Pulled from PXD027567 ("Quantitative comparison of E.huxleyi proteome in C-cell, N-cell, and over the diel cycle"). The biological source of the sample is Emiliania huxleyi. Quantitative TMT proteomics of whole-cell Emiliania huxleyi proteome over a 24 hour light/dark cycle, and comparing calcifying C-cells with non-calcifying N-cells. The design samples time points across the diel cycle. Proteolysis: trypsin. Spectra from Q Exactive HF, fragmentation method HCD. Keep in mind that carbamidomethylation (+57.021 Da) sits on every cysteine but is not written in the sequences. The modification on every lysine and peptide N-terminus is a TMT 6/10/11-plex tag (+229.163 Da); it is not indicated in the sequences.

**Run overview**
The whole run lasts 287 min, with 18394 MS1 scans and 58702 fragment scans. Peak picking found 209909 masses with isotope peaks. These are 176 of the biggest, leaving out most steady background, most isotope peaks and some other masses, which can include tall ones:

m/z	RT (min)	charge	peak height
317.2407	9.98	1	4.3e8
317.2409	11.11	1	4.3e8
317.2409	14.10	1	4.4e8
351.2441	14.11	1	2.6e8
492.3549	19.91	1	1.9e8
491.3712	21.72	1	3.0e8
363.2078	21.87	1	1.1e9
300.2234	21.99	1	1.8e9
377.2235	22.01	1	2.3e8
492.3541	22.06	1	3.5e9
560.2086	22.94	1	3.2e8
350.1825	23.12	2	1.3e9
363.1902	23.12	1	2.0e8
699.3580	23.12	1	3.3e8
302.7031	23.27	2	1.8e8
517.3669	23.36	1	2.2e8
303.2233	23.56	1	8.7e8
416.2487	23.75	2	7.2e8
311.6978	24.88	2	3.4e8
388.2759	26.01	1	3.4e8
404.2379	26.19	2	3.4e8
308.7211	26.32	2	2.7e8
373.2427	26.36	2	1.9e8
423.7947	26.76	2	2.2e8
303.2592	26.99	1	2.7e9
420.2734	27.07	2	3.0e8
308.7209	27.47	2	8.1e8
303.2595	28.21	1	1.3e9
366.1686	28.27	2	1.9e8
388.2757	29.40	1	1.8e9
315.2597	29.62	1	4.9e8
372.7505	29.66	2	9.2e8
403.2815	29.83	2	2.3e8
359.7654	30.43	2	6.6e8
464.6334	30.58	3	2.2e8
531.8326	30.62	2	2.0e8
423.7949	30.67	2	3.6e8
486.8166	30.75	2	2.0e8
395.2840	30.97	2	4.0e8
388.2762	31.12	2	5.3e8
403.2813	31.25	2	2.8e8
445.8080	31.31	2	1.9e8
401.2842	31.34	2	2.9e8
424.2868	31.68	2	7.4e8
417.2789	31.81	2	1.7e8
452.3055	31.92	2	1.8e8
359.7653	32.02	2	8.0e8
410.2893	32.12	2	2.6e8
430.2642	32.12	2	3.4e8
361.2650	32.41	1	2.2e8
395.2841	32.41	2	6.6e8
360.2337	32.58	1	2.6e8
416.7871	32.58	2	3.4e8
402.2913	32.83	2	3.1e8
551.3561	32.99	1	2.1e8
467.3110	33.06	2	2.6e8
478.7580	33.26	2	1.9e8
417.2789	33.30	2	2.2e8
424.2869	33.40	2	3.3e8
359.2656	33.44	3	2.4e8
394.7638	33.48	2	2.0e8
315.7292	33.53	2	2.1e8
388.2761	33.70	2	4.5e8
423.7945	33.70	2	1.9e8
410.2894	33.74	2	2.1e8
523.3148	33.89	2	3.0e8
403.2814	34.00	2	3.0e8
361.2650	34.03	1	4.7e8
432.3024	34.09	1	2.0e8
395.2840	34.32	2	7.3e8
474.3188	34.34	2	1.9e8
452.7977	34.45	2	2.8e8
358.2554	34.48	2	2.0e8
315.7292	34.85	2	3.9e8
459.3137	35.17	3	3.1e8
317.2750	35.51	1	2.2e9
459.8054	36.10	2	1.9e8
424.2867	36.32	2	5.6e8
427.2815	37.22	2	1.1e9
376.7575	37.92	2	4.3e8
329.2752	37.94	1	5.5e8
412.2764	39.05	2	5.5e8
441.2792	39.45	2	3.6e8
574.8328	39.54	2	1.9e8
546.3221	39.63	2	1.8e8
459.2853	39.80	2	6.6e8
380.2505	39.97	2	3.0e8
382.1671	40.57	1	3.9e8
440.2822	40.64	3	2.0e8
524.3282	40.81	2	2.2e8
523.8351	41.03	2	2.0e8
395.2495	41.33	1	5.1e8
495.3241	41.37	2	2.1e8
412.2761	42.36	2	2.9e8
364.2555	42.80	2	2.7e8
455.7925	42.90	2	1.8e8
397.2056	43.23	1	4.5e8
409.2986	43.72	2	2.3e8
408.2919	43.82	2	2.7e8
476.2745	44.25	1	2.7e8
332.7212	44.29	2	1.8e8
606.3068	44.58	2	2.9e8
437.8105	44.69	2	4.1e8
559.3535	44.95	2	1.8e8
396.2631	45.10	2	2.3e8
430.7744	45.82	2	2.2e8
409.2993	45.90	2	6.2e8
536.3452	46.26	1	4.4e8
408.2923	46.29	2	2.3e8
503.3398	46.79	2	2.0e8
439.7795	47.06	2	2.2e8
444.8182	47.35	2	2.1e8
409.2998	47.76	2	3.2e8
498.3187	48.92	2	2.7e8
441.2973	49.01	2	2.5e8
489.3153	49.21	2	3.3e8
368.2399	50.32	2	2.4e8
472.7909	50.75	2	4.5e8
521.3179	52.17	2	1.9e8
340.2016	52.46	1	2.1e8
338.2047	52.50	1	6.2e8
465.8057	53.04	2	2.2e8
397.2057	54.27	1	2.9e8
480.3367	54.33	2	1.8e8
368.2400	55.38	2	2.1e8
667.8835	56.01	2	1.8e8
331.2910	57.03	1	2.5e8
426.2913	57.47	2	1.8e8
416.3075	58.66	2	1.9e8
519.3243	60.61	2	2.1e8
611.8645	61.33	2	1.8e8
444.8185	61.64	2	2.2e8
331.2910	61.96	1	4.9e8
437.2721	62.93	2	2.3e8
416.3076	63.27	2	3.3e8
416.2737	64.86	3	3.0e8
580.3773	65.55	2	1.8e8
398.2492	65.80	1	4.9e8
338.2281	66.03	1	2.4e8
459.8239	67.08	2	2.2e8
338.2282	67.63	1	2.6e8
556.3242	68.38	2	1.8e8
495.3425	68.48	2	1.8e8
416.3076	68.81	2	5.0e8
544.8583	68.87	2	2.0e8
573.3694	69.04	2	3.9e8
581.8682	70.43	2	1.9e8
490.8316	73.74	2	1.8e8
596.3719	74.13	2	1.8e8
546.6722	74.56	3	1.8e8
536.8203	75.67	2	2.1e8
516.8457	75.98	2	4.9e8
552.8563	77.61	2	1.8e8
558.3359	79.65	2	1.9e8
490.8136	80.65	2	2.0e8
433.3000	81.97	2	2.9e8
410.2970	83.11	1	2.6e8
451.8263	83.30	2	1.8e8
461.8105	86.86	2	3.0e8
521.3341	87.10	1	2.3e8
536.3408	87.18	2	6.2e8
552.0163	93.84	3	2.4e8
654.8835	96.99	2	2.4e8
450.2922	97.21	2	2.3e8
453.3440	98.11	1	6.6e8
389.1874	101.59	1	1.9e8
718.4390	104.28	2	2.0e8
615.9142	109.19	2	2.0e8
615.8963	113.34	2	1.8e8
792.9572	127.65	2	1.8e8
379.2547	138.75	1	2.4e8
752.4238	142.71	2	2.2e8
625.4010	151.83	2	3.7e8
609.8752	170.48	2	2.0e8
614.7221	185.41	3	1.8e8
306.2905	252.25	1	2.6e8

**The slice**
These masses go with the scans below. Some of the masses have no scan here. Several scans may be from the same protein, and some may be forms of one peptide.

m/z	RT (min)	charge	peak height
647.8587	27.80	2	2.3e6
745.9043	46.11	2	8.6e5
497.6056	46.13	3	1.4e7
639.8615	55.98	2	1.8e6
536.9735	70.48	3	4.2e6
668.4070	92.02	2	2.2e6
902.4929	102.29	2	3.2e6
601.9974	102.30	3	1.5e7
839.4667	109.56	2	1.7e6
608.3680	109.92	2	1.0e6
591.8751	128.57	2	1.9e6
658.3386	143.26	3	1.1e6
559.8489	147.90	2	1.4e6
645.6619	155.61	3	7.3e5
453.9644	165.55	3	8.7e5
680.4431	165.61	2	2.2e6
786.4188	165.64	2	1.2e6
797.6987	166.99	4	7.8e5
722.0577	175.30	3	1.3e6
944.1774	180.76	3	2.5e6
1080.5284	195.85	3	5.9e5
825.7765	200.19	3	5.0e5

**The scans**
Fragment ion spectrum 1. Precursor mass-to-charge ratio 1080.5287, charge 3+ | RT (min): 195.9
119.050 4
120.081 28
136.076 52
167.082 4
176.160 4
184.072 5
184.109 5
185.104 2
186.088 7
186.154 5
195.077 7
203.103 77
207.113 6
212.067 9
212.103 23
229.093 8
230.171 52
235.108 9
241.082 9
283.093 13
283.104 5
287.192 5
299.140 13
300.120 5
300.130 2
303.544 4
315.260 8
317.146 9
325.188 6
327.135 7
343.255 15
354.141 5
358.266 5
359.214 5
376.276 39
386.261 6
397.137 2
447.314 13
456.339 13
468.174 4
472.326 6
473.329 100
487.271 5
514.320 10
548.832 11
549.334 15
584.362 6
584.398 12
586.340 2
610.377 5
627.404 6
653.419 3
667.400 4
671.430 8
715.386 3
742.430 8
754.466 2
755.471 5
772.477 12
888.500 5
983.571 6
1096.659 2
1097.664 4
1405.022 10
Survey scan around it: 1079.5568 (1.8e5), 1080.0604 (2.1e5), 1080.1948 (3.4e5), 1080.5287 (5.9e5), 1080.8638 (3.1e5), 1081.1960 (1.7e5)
Top candidate: GVQIDGADDSYDFGSGAGFYVDATQPK isolated at M+1
Chance of being right: 90%
Alternative assignments: -
Annotated peaks:
y2	473.329
tag ion	230.171
imm(Y)	136.076
y1	376.276
imm(F)	120.081
b3	514.320
b5	742.430
int GAG	186.088
b2	386.261
b4	627.404
y3-NH3	584.362
b1	287.192
a2	358.266
b4-NH3	610.377
y6	888.500

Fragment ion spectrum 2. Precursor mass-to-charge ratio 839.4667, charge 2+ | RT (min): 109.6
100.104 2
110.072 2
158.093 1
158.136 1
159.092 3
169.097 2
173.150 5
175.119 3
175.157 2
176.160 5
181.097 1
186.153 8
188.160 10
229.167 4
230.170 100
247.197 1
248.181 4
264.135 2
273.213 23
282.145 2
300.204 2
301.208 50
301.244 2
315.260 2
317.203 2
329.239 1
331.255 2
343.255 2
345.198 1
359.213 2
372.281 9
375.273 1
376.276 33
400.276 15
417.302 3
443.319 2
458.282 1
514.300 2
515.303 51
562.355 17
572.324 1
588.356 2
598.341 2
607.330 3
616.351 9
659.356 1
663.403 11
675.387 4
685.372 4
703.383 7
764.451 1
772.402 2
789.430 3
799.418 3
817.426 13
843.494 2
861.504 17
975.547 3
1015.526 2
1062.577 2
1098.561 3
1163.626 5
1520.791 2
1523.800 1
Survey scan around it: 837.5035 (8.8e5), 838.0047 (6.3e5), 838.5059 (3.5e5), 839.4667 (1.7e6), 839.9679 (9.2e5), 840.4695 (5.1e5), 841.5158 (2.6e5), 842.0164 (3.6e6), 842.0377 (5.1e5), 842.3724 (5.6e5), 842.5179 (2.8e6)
Top candidate: AVDTSNPTTWK
Chance of being right: 99%
Alternative assignments: -
Annotated peaks:
tag ion	230.170
b3	515.303
b1	301.208
y1	376.276
a1	273.213
y2	562.355
y5	861.504
b2	400.276
b6	817.426
y3	663.403
a2	372.281
b4	616.351
b5	703.383
y8	1163.626
b5-H2O	685.372
a5	675.387
a6	789.430
b9-H2O	1098.561
imm(W)	159.092
y6	975.547
b6-H2O	799.418
y7	1062.577
a4	588.356
y5-H2O	843.494
b8	1015.526
b4-H2O	598.341
y4	764.451

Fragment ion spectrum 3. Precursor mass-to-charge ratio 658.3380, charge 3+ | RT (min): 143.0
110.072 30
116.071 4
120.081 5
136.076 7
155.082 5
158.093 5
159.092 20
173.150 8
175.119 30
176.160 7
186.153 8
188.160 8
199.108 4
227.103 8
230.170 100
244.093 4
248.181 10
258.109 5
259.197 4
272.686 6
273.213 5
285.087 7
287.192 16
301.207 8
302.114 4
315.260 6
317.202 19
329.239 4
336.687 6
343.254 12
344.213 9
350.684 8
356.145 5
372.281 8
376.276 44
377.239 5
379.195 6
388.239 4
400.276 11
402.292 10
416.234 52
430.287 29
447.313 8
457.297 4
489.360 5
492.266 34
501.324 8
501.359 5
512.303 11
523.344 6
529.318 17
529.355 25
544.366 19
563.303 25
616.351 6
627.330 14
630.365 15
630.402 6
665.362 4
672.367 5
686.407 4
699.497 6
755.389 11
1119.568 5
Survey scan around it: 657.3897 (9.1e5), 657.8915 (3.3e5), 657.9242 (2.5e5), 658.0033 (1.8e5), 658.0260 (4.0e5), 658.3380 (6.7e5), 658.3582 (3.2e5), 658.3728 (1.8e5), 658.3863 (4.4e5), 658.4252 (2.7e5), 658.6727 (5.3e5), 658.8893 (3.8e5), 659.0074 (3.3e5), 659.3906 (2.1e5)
Top candidate: FDAHGPPEEVLYVDR
Chance of being right: 99%
Alternative assignments: -
Annotated peaks:
tag ion	230.170
b2	492.266
imm(H)	110.072
y1	175.119
b3	563.303
b4 2+	350.684
imm(Y)	136.076
b5 2+	379.195
y1-NH3	158.093
int PEE	356.145
b1	377.239
y9	1119.568
imm(F)	120.081
y5	665.362

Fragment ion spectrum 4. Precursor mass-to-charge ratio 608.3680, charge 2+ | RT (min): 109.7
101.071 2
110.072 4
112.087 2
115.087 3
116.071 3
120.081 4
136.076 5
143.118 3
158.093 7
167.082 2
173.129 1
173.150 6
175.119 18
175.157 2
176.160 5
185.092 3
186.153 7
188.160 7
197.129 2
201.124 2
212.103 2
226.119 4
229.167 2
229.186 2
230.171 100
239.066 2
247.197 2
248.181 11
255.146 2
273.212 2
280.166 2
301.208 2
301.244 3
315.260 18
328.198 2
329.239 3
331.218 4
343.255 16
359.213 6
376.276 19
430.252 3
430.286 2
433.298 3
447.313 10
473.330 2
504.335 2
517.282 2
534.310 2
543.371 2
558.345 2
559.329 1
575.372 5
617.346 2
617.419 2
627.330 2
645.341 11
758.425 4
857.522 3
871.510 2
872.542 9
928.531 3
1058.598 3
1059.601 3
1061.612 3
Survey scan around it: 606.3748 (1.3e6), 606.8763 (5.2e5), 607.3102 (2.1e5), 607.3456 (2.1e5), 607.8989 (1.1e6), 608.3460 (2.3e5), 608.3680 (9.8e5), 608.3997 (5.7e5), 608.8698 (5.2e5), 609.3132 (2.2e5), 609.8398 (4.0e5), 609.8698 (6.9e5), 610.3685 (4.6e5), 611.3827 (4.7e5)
Top candidate: EASQILGIR
Chance of being right: 99%
Alternative assignments: -
Annotated peaks:
tag ion	230.171
y1	175.119
b4	645.341
y1-NH3	158.093
b1	359.213
a1	331.218
b5	758.425
y8	857.522
b2	430.252
b7	928.531
b4-H2O	627.330
imm(R-NH3)	112.087
b3	517.282
y3-NH3	328.198
imm(Q)	101.071
a4	617.346
b6	871.510

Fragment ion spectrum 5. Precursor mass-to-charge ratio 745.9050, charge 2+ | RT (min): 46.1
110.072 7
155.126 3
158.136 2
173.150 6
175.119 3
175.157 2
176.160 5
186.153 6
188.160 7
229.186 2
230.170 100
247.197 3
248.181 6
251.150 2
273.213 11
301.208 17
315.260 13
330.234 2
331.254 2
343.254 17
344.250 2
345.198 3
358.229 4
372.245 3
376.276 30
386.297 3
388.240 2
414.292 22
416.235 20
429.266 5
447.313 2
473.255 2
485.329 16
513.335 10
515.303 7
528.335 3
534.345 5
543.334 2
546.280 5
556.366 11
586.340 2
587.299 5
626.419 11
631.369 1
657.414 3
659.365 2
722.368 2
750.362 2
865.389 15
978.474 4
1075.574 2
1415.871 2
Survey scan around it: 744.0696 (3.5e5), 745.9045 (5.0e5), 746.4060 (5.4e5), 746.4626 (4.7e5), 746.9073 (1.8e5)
Top candidate: ADGNYDLHK
Chance of being right: 99%
Alternative assignments: -
Annotated peaks:
tag ion	230.170
y1	376.276
b2	416.235
b1	301.208
b6	865.389
a1	273.213
y3	626.419
y2	513.335
imm(H)	110.072
b4	587.299
b7	978.474
a5	722.368
b5	750.362
b3	473.255
y7	1075.574
a2	388.240

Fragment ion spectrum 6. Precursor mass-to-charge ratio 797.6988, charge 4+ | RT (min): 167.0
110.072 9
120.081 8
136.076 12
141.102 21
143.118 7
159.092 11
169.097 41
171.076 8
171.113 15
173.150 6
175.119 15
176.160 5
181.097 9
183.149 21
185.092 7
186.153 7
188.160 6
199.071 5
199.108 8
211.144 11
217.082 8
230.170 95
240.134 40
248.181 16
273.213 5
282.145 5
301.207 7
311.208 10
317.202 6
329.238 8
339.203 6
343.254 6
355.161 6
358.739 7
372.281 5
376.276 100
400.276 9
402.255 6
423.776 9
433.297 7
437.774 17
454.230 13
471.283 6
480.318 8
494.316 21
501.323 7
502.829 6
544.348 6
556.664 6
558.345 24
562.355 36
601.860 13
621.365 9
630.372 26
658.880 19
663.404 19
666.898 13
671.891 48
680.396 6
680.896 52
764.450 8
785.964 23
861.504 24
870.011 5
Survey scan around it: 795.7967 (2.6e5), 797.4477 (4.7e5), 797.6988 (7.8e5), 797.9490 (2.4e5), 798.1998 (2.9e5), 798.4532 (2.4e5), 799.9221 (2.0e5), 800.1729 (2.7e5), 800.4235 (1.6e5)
Top candidate: KESALQSGTPLPAAVDTSNPTTWK isolated at M+1
Chance of being right: 99%
Alternative assignments: -
Annotated peaks:
y1	376.276
tag ion	230.170
b9 2+	680.896
b9-H2O 2+	671.891
int PA	169.097
int PAA	240.134
y2	562.355
b8 2+	630.372
b6 2+	558.345
y5	861.504
b11 2+	785.964
b5 2+	494.316
int PA-CO	141.102
int PL-CO	183.149
y3	663.404
b4 2+	437.774
int AV	171.113
b7 2+	601.860
int PAAVD	454.230
int PL	211.144
imm(W)	159.092
int TP-H2O	181.097
b8-H2O 2+	621.365
int ES	217.082
int TP	199.108
y4	764.450
b2 2+	358.739
int AV-CO	143.118
int PAAV	339.203
y2-H2O	544.348
b3 2+	402.255
int ES-H2O	199.071
b13 2+	870.011

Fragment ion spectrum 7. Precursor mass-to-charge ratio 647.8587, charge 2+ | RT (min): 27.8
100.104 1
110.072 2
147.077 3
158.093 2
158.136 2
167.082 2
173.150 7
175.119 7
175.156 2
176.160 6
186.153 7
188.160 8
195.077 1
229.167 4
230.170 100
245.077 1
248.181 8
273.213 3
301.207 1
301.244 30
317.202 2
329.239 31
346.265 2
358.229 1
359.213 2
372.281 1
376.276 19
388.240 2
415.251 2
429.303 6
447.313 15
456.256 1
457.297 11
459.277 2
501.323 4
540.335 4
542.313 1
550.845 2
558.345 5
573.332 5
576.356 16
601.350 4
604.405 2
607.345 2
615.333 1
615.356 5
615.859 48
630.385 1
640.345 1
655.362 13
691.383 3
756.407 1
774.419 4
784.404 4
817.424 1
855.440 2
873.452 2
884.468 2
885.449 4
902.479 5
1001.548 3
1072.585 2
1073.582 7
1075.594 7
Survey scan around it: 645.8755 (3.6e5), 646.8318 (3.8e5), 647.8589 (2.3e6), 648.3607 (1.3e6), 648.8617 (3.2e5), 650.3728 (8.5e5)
Top candidate: VQM[+15.9949]DEAK
Chance of being right: 99%
Alternative assignments: -
Annotated peaks:
tag ion	230.170
prec-CH4SO 2+	615.859
b1	329.239
a1	301.244
y1	376.276
y3	576.356
y2	447.313
b4-CH4SO	655.362
b2	457.297
a2	429.303
y6-CH4SO	902.479
y3-H2O	558.345
y5-CH4SO	774.419
b5-CH4SO	784.404
b3-CH4SO	540.335
y4	691.383
b6-CH4SO	855.440

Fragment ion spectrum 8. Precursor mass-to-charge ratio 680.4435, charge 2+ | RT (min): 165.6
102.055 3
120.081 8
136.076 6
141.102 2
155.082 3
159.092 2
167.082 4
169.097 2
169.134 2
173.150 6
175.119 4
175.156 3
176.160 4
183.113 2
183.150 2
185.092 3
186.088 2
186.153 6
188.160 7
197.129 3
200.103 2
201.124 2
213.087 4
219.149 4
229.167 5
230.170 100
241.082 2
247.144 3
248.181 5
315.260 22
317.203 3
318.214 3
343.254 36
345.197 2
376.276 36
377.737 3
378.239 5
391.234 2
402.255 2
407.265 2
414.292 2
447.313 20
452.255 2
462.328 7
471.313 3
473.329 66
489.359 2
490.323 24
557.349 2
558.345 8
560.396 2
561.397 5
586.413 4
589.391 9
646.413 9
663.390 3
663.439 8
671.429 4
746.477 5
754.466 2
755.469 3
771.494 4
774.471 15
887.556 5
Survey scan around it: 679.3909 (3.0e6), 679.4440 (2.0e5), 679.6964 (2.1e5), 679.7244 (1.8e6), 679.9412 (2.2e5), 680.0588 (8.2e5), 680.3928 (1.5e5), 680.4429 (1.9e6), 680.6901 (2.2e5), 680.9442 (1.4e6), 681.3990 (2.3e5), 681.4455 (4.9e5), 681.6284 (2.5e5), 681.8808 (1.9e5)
Top candidate: LFVGQIPK
Chance of being right: 99%
Alternative assignments: -
Annotated peaks:
tag ion	230.170
y2	473.329
b1	343.254
y1	376.276
b2	490.323
a1	315.260
b5	774.471
b3	589.391
b4	646.413
imm(F)	120.081
a2	462.328
a3	561.397
a5	746.477
b6	887.556
int FV-CO	219.149
y3	586.413
y5	771.494
y5-NH3 2+	377.737
int FV	247.144
y5-NH3	754.466
int GQ	186.088

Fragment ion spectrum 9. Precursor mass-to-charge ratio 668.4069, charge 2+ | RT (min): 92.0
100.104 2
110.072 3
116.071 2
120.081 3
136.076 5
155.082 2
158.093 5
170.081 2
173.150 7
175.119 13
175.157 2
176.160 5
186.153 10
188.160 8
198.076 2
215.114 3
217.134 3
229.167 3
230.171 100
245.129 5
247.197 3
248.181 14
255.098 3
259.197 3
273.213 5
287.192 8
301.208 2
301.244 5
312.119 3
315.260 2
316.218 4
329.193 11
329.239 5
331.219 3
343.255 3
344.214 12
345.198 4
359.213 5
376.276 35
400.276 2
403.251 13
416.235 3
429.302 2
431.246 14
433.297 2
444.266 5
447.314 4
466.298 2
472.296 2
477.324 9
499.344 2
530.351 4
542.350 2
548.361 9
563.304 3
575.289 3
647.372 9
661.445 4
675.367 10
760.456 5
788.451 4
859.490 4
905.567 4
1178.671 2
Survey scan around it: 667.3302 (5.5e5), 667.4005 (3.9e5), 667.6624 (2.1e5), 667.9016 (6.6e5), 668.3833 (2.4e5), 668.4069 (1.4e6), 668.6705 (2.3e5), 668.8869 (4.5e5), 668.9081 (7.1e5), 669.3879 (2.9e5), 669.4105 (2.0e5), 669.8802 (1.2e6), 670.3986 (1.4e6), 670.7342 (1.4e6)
Top candidate: GGSPFIATK
Chance of being right: 99%
Alternative assignments: -
Annotated peaks:
tag ion	230.171
y1	376.276
b3	431.246
a3	403.251
b2	344.214
b5	675.367
a5	647.372
y2	477.324
y3	548.361
b1	287.192
a6	760.456
y4	661.445
b6	788.451
y6	905.567
a2	316.218
y3-H2O	530.351
b7	859.490
imm(F)	120.081
a1	259.197

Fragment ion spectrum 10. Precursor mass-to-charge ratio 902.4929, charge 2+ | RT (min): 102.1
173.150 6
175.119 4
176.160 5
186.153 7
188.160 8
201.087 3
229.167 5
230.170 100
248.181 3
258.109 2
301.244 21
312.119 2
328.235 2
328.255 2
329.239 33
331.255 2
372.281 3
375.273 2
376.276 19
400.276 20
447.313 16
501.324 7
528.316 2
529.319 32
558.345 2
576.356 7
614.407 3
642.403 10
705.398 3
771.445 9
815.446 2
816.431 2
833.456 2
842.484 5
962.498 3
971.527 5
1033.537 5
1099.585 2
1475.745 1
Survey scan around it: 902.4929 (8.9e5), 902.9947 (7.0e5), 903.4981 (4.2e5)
Top candidate: VAEIEAEQEEAK
Chance of being right: 99%
Alternative assignments: -
Annotated peaks:
tag ion	230.170
b1	329.239
b3	529.319
a1	301.244
b2	400.276
y1	376.276
y2	447.313
b4	642.403
b5	771.445
y3	576.356
a3	501.324
b7	971.527
y7	1033.537
b6	842.484
y6	962.498
a2	372.281
int AE	201.087
a4	614.407
y4	705.398
y3-H2O	558.345
y5	833.456
y5-NH3	816.431
y5-H2O	815.446
b8	1099.585
int EQ	258.109
y11	1475.745

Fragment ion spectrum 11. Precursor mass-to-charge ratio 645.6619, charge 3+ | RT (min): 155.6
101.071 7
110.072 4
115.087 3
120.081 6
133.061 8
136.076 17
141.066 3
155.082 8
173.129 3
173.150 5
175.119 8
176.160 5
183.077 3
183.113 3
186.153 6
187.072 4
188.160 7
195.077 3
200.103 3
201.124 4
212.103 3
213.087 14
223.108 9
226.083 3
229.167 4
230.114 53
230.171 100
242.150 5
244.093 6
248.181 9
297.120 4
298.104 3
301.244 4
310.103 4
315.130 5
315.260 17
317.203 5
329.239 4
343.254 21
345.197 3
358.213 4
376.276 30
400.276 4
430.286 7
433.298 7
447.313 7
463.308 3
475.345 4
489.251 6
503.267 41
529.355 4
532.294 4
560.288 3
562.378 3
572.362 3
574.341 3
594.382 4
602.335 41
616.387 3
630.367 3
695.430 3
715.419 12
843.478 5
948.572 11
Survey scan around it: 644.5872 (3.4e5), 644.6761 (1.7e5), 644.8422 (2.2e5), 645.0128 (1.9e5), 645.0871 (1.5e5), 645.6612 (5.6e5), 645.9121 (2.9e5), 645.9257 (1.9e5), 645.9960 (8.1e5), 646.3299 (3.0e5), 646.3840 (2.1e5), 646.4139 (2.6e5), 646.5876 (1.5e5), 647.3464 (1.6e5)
Top candidate: no peptide assigned

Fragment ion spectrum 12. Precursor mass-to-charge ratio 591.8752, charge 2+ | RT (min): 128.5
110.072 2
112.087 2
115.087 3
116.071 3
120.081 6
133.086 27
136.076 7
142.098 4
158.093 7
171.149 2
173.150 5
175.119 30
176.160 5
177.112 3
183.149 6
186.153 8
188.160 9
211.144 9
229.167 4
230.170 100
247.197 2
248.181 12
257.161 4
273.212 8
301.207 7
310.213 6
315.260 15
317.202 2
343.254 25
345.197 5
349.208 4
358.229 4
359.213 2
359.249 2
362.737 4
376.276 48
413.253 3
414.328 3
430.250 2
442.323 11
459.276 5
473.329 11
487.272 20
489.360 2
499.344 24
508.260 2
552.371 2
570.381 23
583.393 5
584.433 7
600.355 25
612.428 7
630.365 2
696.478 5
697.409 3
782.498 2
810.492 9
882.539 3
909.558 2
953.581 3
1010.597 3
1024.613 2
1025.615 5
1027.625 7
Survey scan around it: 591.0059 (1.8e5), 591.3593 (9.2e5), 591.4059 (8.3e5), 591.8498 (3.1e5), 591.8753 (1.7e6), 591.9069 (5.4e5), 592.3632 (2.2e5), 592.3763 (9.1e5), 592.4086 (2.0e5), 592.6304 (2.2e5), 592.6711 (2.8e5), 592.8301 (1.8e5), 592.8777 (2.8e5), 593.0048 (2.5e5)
Top candidate: AGELPLVVR
Chance of being right: 99%
Alternative assignments: -
Annotated peaks:
tag ion	230.170
y1	175.119
b4	600.355
b3	487.272
b6	810.492
a1	273.212
b1	301.207
y1-NH3	158.093
int PLV	310.213
a3	459.276
y6	696.478
y5	583.393
y2-NH3	257.161
b2	358.229
b5	697.409
y8	882.539
b7	909.558
a6	782.498
imm(R-NH3)	112.087

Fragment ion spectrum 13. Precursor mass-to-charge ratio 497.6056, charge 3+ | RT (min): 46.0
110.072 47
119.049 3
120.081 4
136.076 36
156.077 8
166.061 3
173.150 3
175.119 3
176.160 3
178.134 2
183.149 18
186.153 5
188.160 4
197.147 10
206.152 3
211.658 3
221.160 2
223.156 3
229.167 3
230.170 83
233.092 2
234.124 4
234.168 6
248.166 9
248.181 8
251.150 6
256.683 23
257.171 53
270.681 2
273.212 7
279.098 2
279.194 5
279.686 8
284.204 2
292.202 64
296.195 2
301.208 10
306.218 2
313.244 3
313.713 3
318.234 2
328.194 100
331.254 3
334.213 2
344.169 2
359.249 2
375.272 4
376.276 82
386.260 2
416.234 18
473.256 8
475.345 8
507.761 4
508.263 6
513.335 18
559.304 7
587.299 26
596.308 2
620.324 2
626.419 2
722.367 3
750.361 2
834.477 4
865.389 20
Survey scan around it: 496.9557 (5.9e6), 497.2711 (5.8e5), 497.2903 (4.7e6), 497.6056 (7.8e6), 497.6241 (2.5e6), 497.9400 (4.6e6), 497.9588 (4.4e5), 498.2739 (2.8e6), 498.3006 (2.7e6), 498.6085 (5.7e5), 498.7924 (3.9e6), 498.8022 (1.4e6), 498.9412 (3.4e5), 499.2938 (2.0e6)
Same neutral mass as scan 5, at another charge and at about the same time. Recurring here: that scan's b2, b3, b4, b5, b6, y1, y2 and y3.
Top candidate: ADGNYDLHK
Chance of being right: 99%
Alternative assignments: -
Annotated peaks:
tag ion	230.170
y1	376.276
y2 2+	257.171
imm(H)	110.072
imm(Y)	136.076
b4	587.299
b6	865.389
b2	416.234
y2	513.335
b1	301.208
b3	473.256
a4	559.304
a1	273.212
int LH	251.150
y3 2+	313.713
int LH-CO	223.156
a5	722.367
y1-NH3	359.249
int YD	279.098
b5	750.361
y3	626.419

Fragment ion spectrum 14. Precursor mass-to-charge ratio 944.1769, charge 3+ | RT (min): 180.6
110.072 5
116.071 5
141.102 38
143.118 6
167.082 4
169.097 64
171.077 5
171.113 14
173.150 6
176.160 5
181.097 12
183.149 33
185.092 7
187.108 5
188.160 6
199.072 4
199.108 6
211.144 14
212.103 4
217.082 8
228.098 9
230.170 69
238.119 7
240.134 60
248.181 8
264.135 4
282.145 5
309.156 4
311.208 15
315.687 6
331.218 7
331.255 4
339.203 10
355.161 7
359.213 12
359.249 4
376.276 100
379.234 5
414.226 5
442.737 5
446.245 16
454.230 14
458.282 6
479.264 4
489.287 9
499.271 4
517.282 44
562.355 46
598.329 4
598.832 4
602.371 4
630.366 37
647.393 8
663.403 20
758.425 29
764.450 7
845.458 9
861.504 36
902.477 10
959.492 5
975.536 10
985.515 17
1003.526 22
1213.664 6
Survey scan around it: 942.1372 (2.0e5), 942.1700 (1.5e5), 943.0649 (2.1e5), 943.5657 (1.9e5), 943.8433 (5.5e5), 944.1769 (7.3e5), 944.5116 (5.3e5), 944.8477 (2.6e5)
Top candidate: ESALQSGTPLPAAVDTSNPTTWK isolated at M+1
Chance of being right: 99%
Alternative assignments: -
Annotated peaks:
y1	376.276
tag ion	230.170
int PA	169.097
int PAA	240.134
y2	562.355
b3	517.282
int PA-CO	141.102
b4	630.366
y5	861.504
int PL-CO	183.149
b5	758.425
b8	1003.526
y3	663.403
b8-H2O	985.515
b2	446.245
int PL	211.144
int PAAVD	454.230
int AV	171.113
int TP-H2O	181.097
b1	359.213
b7	902.477
int PAAV	339.203
a8	975.536
b6	845.458
a3	489.287
int DT	217.082
a1	331.218
y4	764.450
int TP	199.108
int AV-CO	143.118
b10	1213.664
int PLPA	379.234
b3-H2O	499.271
int NP	212.103
int DT-H2O	199.072
a4	602.371
y1-NH3	359.249

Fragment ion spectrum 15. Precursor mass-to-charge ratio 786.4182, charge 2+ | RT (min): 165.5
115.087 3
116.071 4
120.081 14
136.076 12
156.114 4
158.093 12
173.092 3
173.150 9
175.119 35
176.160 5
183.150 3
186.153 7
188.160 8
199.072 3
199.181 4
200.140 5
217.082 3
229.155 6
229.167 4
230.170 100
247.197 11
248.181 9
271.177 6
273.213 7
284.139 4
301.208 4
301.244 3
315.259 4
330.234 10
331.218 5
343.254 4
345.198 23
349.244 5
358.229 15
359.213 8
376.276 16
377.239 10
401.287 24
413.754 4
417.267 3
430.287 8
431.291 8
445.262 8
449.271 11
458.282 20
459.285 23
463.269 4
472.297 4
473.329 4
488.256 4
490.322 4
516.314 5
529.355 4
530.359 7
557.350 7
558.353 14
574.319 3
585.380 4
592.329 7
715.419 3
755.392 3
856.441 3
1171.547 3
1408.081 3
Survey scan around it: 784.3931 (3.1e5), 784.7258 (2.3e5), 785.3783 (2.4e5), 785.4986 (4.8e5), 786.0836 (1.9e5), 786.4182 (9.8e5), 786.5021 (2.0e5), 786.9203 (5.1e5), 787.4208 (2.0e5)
Top candidate: QSFYTAEDLLR
Chance of being right: 95%
Alternative assignments: -
Annotated peaks:
tag ion	230.170
y1	175.119
y3	401.287
b1	358.229
imm(F)	120.081
imm(Y)	136.076
y1-NH3	158.093
a1	330.234
b2	445.262
b3	592.329
y2-NH3	271.177
y4	516.314
b8	1171.547
b5	856.441
b4	755.392
a2	417.267
b3-H2O	574.319

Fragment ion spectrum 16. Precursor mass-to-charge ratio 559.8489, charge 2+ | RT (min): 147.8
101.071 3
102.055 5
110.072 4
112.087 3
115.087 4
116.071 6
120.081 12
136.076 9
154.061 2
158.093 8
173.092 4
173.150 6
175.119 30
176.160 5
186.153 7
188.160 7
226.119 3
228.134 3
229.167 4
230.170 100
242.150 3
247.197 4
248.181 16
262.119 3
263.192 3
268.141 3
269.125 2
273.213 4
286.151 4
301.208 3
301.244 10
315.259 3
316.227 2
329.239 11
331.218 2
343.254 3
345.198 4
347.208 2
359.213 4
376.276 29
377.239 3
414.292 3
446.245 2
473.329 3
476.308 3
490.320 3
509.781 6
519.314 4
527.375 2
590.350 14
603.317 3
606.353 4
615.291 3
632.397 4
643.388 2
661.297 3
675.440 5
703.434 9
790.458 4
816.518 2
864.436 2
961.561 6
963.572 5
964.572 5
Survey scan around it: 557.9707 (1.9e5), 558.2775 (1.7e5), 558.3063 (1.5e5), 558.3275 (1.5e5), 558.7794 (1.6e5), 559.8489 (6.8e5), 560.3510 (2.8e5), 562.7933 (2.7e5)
Top candidate: VFGGLLQR
Chance of being right: 85%
Alternative assignments: -
Annotated peaks:
tag ion	230.170
y1	175.119
b4	590.350
imm(F)	120.081
b1	329.239
a1	301.244
b5	703.434
y1-NH3	158.093
a5	675.440
y7	790.458
y2-NH3	286.151
imm(R-NH3)	112.087
int FGG	262.119
b2	476.308
imm(Q)	101.071
int GGL	228.134
y6	643.388
b6	816.518

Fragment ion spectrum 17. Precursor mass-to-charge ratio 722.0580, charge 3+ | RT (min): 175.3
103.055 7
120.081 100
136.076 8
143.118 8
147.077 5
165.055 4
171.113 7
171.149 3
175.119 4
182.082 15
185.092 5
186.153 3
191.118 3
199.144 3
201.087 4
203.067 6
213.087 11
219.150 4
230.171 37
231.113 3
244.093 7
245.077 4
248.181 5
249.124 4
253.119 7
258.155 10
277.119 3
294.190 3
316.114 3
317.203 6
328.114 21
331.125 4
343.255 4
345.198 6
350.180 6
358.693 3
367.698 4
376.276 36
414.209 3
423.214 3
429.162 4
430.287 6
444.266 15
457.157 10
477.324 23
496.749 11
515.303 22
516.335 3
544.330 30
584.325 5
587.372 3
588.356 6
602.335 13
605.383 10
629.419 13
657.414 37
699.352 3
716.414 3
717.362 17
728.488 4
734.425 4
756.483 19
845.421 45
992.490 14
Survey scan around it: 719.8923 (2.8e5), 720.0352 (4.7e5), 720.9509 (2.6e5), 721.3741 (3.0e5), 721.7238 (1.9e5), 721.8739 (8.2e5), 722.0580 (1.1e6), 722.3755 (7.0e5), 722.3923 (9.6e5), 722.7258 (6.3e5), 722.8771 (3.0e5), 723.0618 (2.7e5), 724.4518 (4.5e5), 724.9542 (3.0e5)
Top candidate: SINLVPDDEAFEQTK
Chance of being right: 99%
Alternative assignments: -
Annotated peaks:
imm(F)	120.081
tag ion	230.171
b4	657.414
y1	376.276
b3	544.330
y2	477.324
int PDD	328.114
b5	756.483
a4	629.419
int PD	213.087
y3	605.383
int PDDE	457.157
b2	430.287
b1	317.203
y3-NH3	588.356
int PD-CO	185.092
y4	734.425
int DE	245.077
int EA	201.087
int FE-CO	249.124
a5	728.488
y3-H2O 2+	294.190
int FE	277.119
a3	516.335
y3-H2O	587.372
int DEA	316.114
y4-H2O	716.414

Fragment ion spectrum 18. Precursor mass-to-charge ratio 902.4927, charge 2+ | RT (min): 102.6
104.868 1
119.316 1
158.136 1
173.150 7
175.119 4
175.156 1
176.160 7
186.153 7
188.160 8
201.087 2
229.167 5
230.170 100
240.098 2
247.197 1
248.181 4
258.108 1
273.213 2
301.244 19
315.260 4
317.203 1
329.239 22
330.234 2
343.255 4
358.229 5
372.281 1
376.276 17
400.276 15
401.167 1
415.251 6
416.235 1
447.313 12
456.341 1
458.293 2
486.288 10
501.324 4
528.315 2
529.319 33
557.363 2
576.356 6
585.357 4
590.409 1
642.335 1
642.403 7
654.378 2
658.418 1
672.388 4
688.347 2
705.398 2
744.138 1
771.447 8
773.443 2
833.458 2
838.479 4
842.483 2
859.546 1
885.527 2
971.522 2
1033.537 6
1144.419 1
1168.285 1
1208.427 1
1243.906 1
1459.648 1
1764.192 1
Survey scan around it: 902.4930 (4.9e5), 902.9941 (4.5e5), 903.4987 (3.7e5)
Same precursor as scan 10. Recurring here: scan 10's b6, b7, y1, y2, y3, y4, y5 and y7.
Top candidate: VAEIEAEQEEAK
Chance of being right: 99%
Alternative assignments: -
Annotated peaks:
tag ion	230.170
b3	529.319
b1	329.239
a1	301.244
y1	376.276
b2	400.276
y2	447.313
b5	771.447
b4	642.403
y3	576.356
y7	1033.537
a3	501.324
b6	842.483
b7	971.522
int EQ-H2O	240.098
int AE	201.087
y5	833.458
y4	705.398
int EQ	258.108
a2	372.281

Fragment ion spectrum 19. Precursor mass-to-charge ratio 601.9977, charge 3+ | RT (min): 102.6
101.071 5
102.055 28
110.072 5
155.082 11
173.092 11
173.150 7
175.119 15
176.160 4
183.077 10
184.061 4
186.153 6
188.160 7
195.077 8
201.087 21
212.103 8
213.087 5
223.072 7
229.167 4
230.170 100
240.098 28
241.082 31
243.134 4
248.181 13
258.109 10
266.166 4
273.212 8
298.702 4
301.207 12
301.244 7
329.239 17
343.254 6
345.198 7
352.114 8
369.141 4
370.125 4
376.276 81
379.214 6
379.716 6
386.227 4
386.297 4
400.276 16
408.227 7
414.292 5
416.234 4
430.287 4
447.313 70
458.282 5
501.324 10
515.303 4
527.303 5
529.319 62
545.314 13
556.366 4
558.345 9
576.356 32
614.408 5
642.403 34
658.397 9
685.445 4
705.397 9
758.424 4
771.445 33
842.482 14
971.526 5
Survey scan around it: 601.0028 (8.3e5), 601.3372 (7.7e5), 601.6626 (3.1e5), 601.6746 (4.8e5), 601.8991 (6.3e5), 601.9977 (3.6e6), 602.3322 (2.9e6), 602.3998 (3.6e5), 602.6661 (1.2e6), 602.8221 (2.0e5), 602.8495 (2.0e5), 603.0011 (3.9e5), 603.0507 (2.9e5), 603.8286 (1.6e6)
Same neutral mass as scan 10, at another charge. Recurring here: that scan's b4, b5, b6, b7, y1, y2, y3 and y4.
Top candidate: VAEIEAEQEEAK
Chance of being right: 99%
Alternative assignments: -
Annotated peaks:
tag ion	230.170
y1	376.276
y2	447.313
b3	529.319
b4	642.403
b5	771.445
y3	576.356
int EQ-H2O	240.098
imm(E)	102.055
int AE	201.087
b1	329.239
b2	400.276
b6	842.482
int AE-CO	173.092
int AE-H2O	183.077
a3	501.324
int EQ	258.109
y4	705.397
y3-H2O	558.345
y5-H2O 2+	408.227
a1	301.244
a4	614.408
b7	971.526
imm(Q)	101.071
y2-NH3	430.287
int EI	243.134

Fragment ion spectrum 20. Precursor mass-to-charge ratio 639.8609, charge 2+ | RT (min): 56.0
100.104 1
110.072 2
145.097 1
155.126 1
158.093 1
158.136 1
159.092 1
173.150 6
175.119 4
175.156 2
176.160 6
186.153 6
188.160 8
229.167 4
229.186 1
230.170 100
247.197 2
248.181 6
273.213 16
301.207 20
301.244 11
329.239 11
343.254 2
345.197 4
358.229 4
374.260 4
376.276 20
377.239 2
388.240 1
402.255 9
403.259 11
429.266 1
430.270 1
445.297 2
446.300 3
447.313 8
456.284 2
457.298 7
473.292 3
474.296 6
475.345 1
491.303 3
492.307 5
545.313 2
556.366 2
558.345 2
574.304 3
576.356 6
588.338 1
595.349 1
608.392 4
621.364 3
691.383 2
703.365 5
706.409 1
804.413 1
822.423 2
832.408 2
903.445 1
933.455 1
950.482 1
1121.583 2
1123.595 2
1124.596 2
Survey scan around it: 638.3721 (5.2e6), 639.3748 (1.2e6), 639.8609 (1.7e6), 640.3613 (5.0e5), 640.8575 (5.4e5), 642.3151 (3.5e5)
Against scan 7, this peptide measures about 16.00 Da lighter. The peaks in common include that scan's b1, b2, y1, y2, y3 and y4.
Top candidate: VQMDEAK
Chance of being right: 99%
Alternative assignments: -
Annotated peaks:
tag ion	230.170
y1	376.276
b1	329.239
a1	301.244
y2	447.313
b2	457.298
y3	576.356
b4	703.365
b5	832.408
y3-H2O	558.345
y5	822.423
y4	691.383
y6-NH3	933.455
y6	950.482
y5-H2O	804.413
b3	588.338
b6	903.445

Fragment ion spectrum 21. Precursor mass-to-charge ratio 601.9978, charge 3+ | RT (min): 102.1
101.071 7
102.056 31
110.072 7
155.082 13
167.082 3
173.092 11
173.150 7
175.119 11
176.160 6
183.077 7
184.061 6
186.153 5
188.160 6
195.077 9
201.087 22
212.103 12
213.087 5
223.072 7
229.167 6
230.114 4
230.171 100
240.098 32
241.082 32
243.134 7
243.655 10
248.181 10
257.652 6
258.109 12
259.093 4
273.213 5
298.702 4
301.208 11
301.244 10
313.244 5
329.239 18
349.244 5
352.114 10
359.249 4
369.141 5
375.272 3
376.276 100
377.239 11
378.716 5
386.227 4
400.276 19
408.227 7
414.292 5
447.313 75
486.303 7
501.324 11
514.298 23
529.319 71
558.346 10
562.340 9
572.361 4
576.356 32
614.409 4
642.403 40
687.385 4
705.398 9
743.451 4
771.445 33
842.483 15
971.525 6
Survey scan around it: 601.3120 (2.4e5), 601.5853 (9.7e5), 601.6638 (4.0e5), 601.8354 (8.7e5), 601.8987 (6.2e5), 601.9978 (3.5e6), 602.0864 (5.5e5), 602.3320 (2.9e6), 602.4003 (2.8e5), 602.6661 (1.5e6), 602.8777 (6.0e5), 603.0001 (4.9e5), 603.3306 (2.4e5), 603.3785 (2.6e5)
Same precursor as scan 19. Recurring here: scan 19's b4, b5, b6, b7, y1, y2, y3 and y4.
Top candidate: VAEIEAEQEEAK
Chance of being right: 99%
Alternative assignments: -
Annotated peaks:
y1	376.276
tag ion	230.171
y2	447.313
b3	529.319
b4	642.403
b5	771.445
int EQ-H2O	240.098
y3	576.356
int EE-H2O	241.082
imm(E)	102.056
int AE	201.087
b2	400.276
b1	329.239
b6	842.483
int EQ	258.109
int AE-CO	173.092
a3	501.324
a1	301.244
y3-H2O	558.346
y4	705.398
int AE-H2O	183.077
imm(Q)	101.071
int EI	243.134
y5-H2O 2+	408.227
b7	971.525
int EE	259.093
a4	614.409
y4-H2O	687.385
int EQ-CO	230.114
a5	743.451
y1-NH3	359.249

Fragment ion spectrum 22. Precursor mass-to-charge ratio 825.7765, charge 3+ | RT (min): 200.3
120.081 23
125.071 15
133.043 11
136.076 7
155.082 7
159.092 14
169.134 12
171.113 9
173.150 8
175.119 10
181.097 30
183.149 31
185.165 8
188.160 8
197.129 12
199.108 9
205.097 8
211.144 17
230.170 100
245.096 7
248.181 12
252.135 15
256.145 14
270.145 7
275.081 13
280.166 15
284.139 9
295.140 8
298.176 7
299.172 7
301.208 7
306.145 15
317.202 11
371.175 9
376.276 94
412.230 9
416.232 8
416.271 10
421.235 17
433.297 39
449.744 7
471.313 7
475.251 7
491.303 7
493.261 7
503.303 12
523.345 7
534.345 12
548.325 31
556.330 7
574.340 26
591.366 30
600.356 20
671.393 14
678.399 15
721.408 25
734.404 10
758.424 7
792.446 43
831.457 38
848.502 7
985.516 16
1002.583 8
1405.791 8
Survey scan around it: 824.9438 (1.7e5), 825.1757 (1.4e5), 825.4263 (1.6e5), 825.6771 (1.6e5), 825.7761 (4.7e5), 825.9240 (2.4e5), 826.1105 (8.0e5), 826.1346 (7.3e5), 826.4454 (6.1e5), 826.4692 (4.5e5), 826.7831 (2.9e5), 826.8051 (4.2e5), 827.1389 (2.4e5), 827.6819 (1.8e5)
Top candidate: SVSAFAPICNPTAVPWGDK
Chance of being right: 99%
Alternative assignments: -
Annotated peaks:
tag ion	230.170
y1	376.276
b6	792.446
y5	831.457
y3	548.325
b4	574.340
b5	721.408
imm(F)	120.081
int PTA-H2O	252.135
int SAF	306.145
imm(W)	159.092
b3	503.303
b1	317.202
imm(C(cam))	133.043
b2	416.271
y4	734.404
int PIC	371.175
b8	1002.583
y5 2+	416.232
int PTA	270.145
b4-H2O	556.330
y2	491.303

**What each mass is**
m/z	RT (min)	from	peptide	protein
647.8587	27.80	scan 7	VQM[+15.9949]DEAK	SAM domain-containing protein (R1FK89)
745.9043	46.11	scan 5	ADGNYDLHK	SAM domain-containing protein (R1FK89)
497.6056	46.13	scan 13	ADGNYDLHK	SAM domain-containing protein (R1FK89)
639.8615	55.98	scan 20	VQMDEAK	SAM domain-containing protein (R1FK89)
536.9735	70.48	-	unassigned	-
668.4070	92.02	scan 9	GGSPFIATK	J domain-containing protein (A0A7S3W665)
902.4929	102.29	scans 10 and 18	VAEIEAEQEEAK	SAM domain-containing protein (R1FK89)
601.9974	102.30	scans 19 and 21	VAEIEAEQEEAK	SAM domain-containing protein (R1FK89)
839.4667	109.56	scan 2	AVDTSNPTTWK	SAM domain-containing protein (R1FK89)
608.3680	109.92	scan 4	EASQILGIR	J domain-containing protein (A0A7S3W665)
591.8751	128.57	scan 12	AGELPLVVR	RRM domain-containing protein (A0A7S3WWW3)
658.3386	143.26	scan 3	FDAHGPPEEVLYVDR	enoyl-[acyl-carrier-protein] reductase (R1EXY9)
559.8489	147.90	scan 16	VFGGLLQR	S-formylglutathione hydrolase (R1DWG1)
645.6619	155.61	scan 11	unassigned	-
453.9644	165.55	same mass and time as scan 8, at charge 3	LFVGQIPK	RRM domain-containing protein (A0A7S3WWW3)
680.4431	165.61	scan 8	LFVGQIPK	RRM domain-containing protein (A0A7S3WWW3)
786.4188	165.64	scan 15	QSFYTAEDLLR	enoyl-[acyl-carrier-protein] reductase (R1EXY9)
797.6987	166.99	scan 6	KESALQSGTPLPAAVDTSNPTTWK isolated at M+1	SAM domain-containing protein (R1FK89)
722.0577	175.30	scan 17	SINLVPDDEAFEQTK	enoyl-[acyl-carrier-protein] reductase (R1EXY9)
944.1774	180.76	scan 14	ESALQSGTPLPAAVDTSNPTTWK isolated at M+1	SAM domain-containing protein (R1FK89)
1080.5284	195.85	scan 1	GVQIDGADDSYDFGSGAGFYVDATQPK isolated at M+1	S-formylglutathione hydrolase (R1DWG1)
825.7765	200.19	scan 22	SVSAFAPICNPTAVPWGDK	S-formylglutathione hydrolase (R1DWG1)

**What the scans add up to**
- Scans 1, 16 and 22: 3 peptides of S-formylglutathione hydrolase (EMIHUDRAFT_436182, R1DWG1). These scans cover residues 11-18, 87-113 and 169-187 of its 283 residues.
- Scans 2, 5, 6, 7, 10, 13, 14, 18, 19, 20 and 21: 6 peptides of SAM domain-containing protein (EMIHUDRAFT_363772, R1FK89). These scans cover residues 81-92, 99-107, 116-122 and 134-157 of its 216 residues.
- Scans 3, 15 and 17: 3 peptides of enoyl-[acyl-carrier-protein] reductase (EMIHUDRAFT_435158, R1EXY9). These scans cover residues 136-146, 173-187 and 362-376 of its 658 residues.
- Scans 4 and 9: 2 peptides of J domain-containing protein (EHUX00137_LOCUS9857, A0A7S3W665). These scans cover residues 85-93 and 117-125 of its 145 residues.
- Scans 8 and 12: 2 peptides of RRM domain-containing protein (EHUX00137_LOCUS35464, A0A7S3WWW3). These scans cover residues 44-51 and 208-216 of its 348 residues.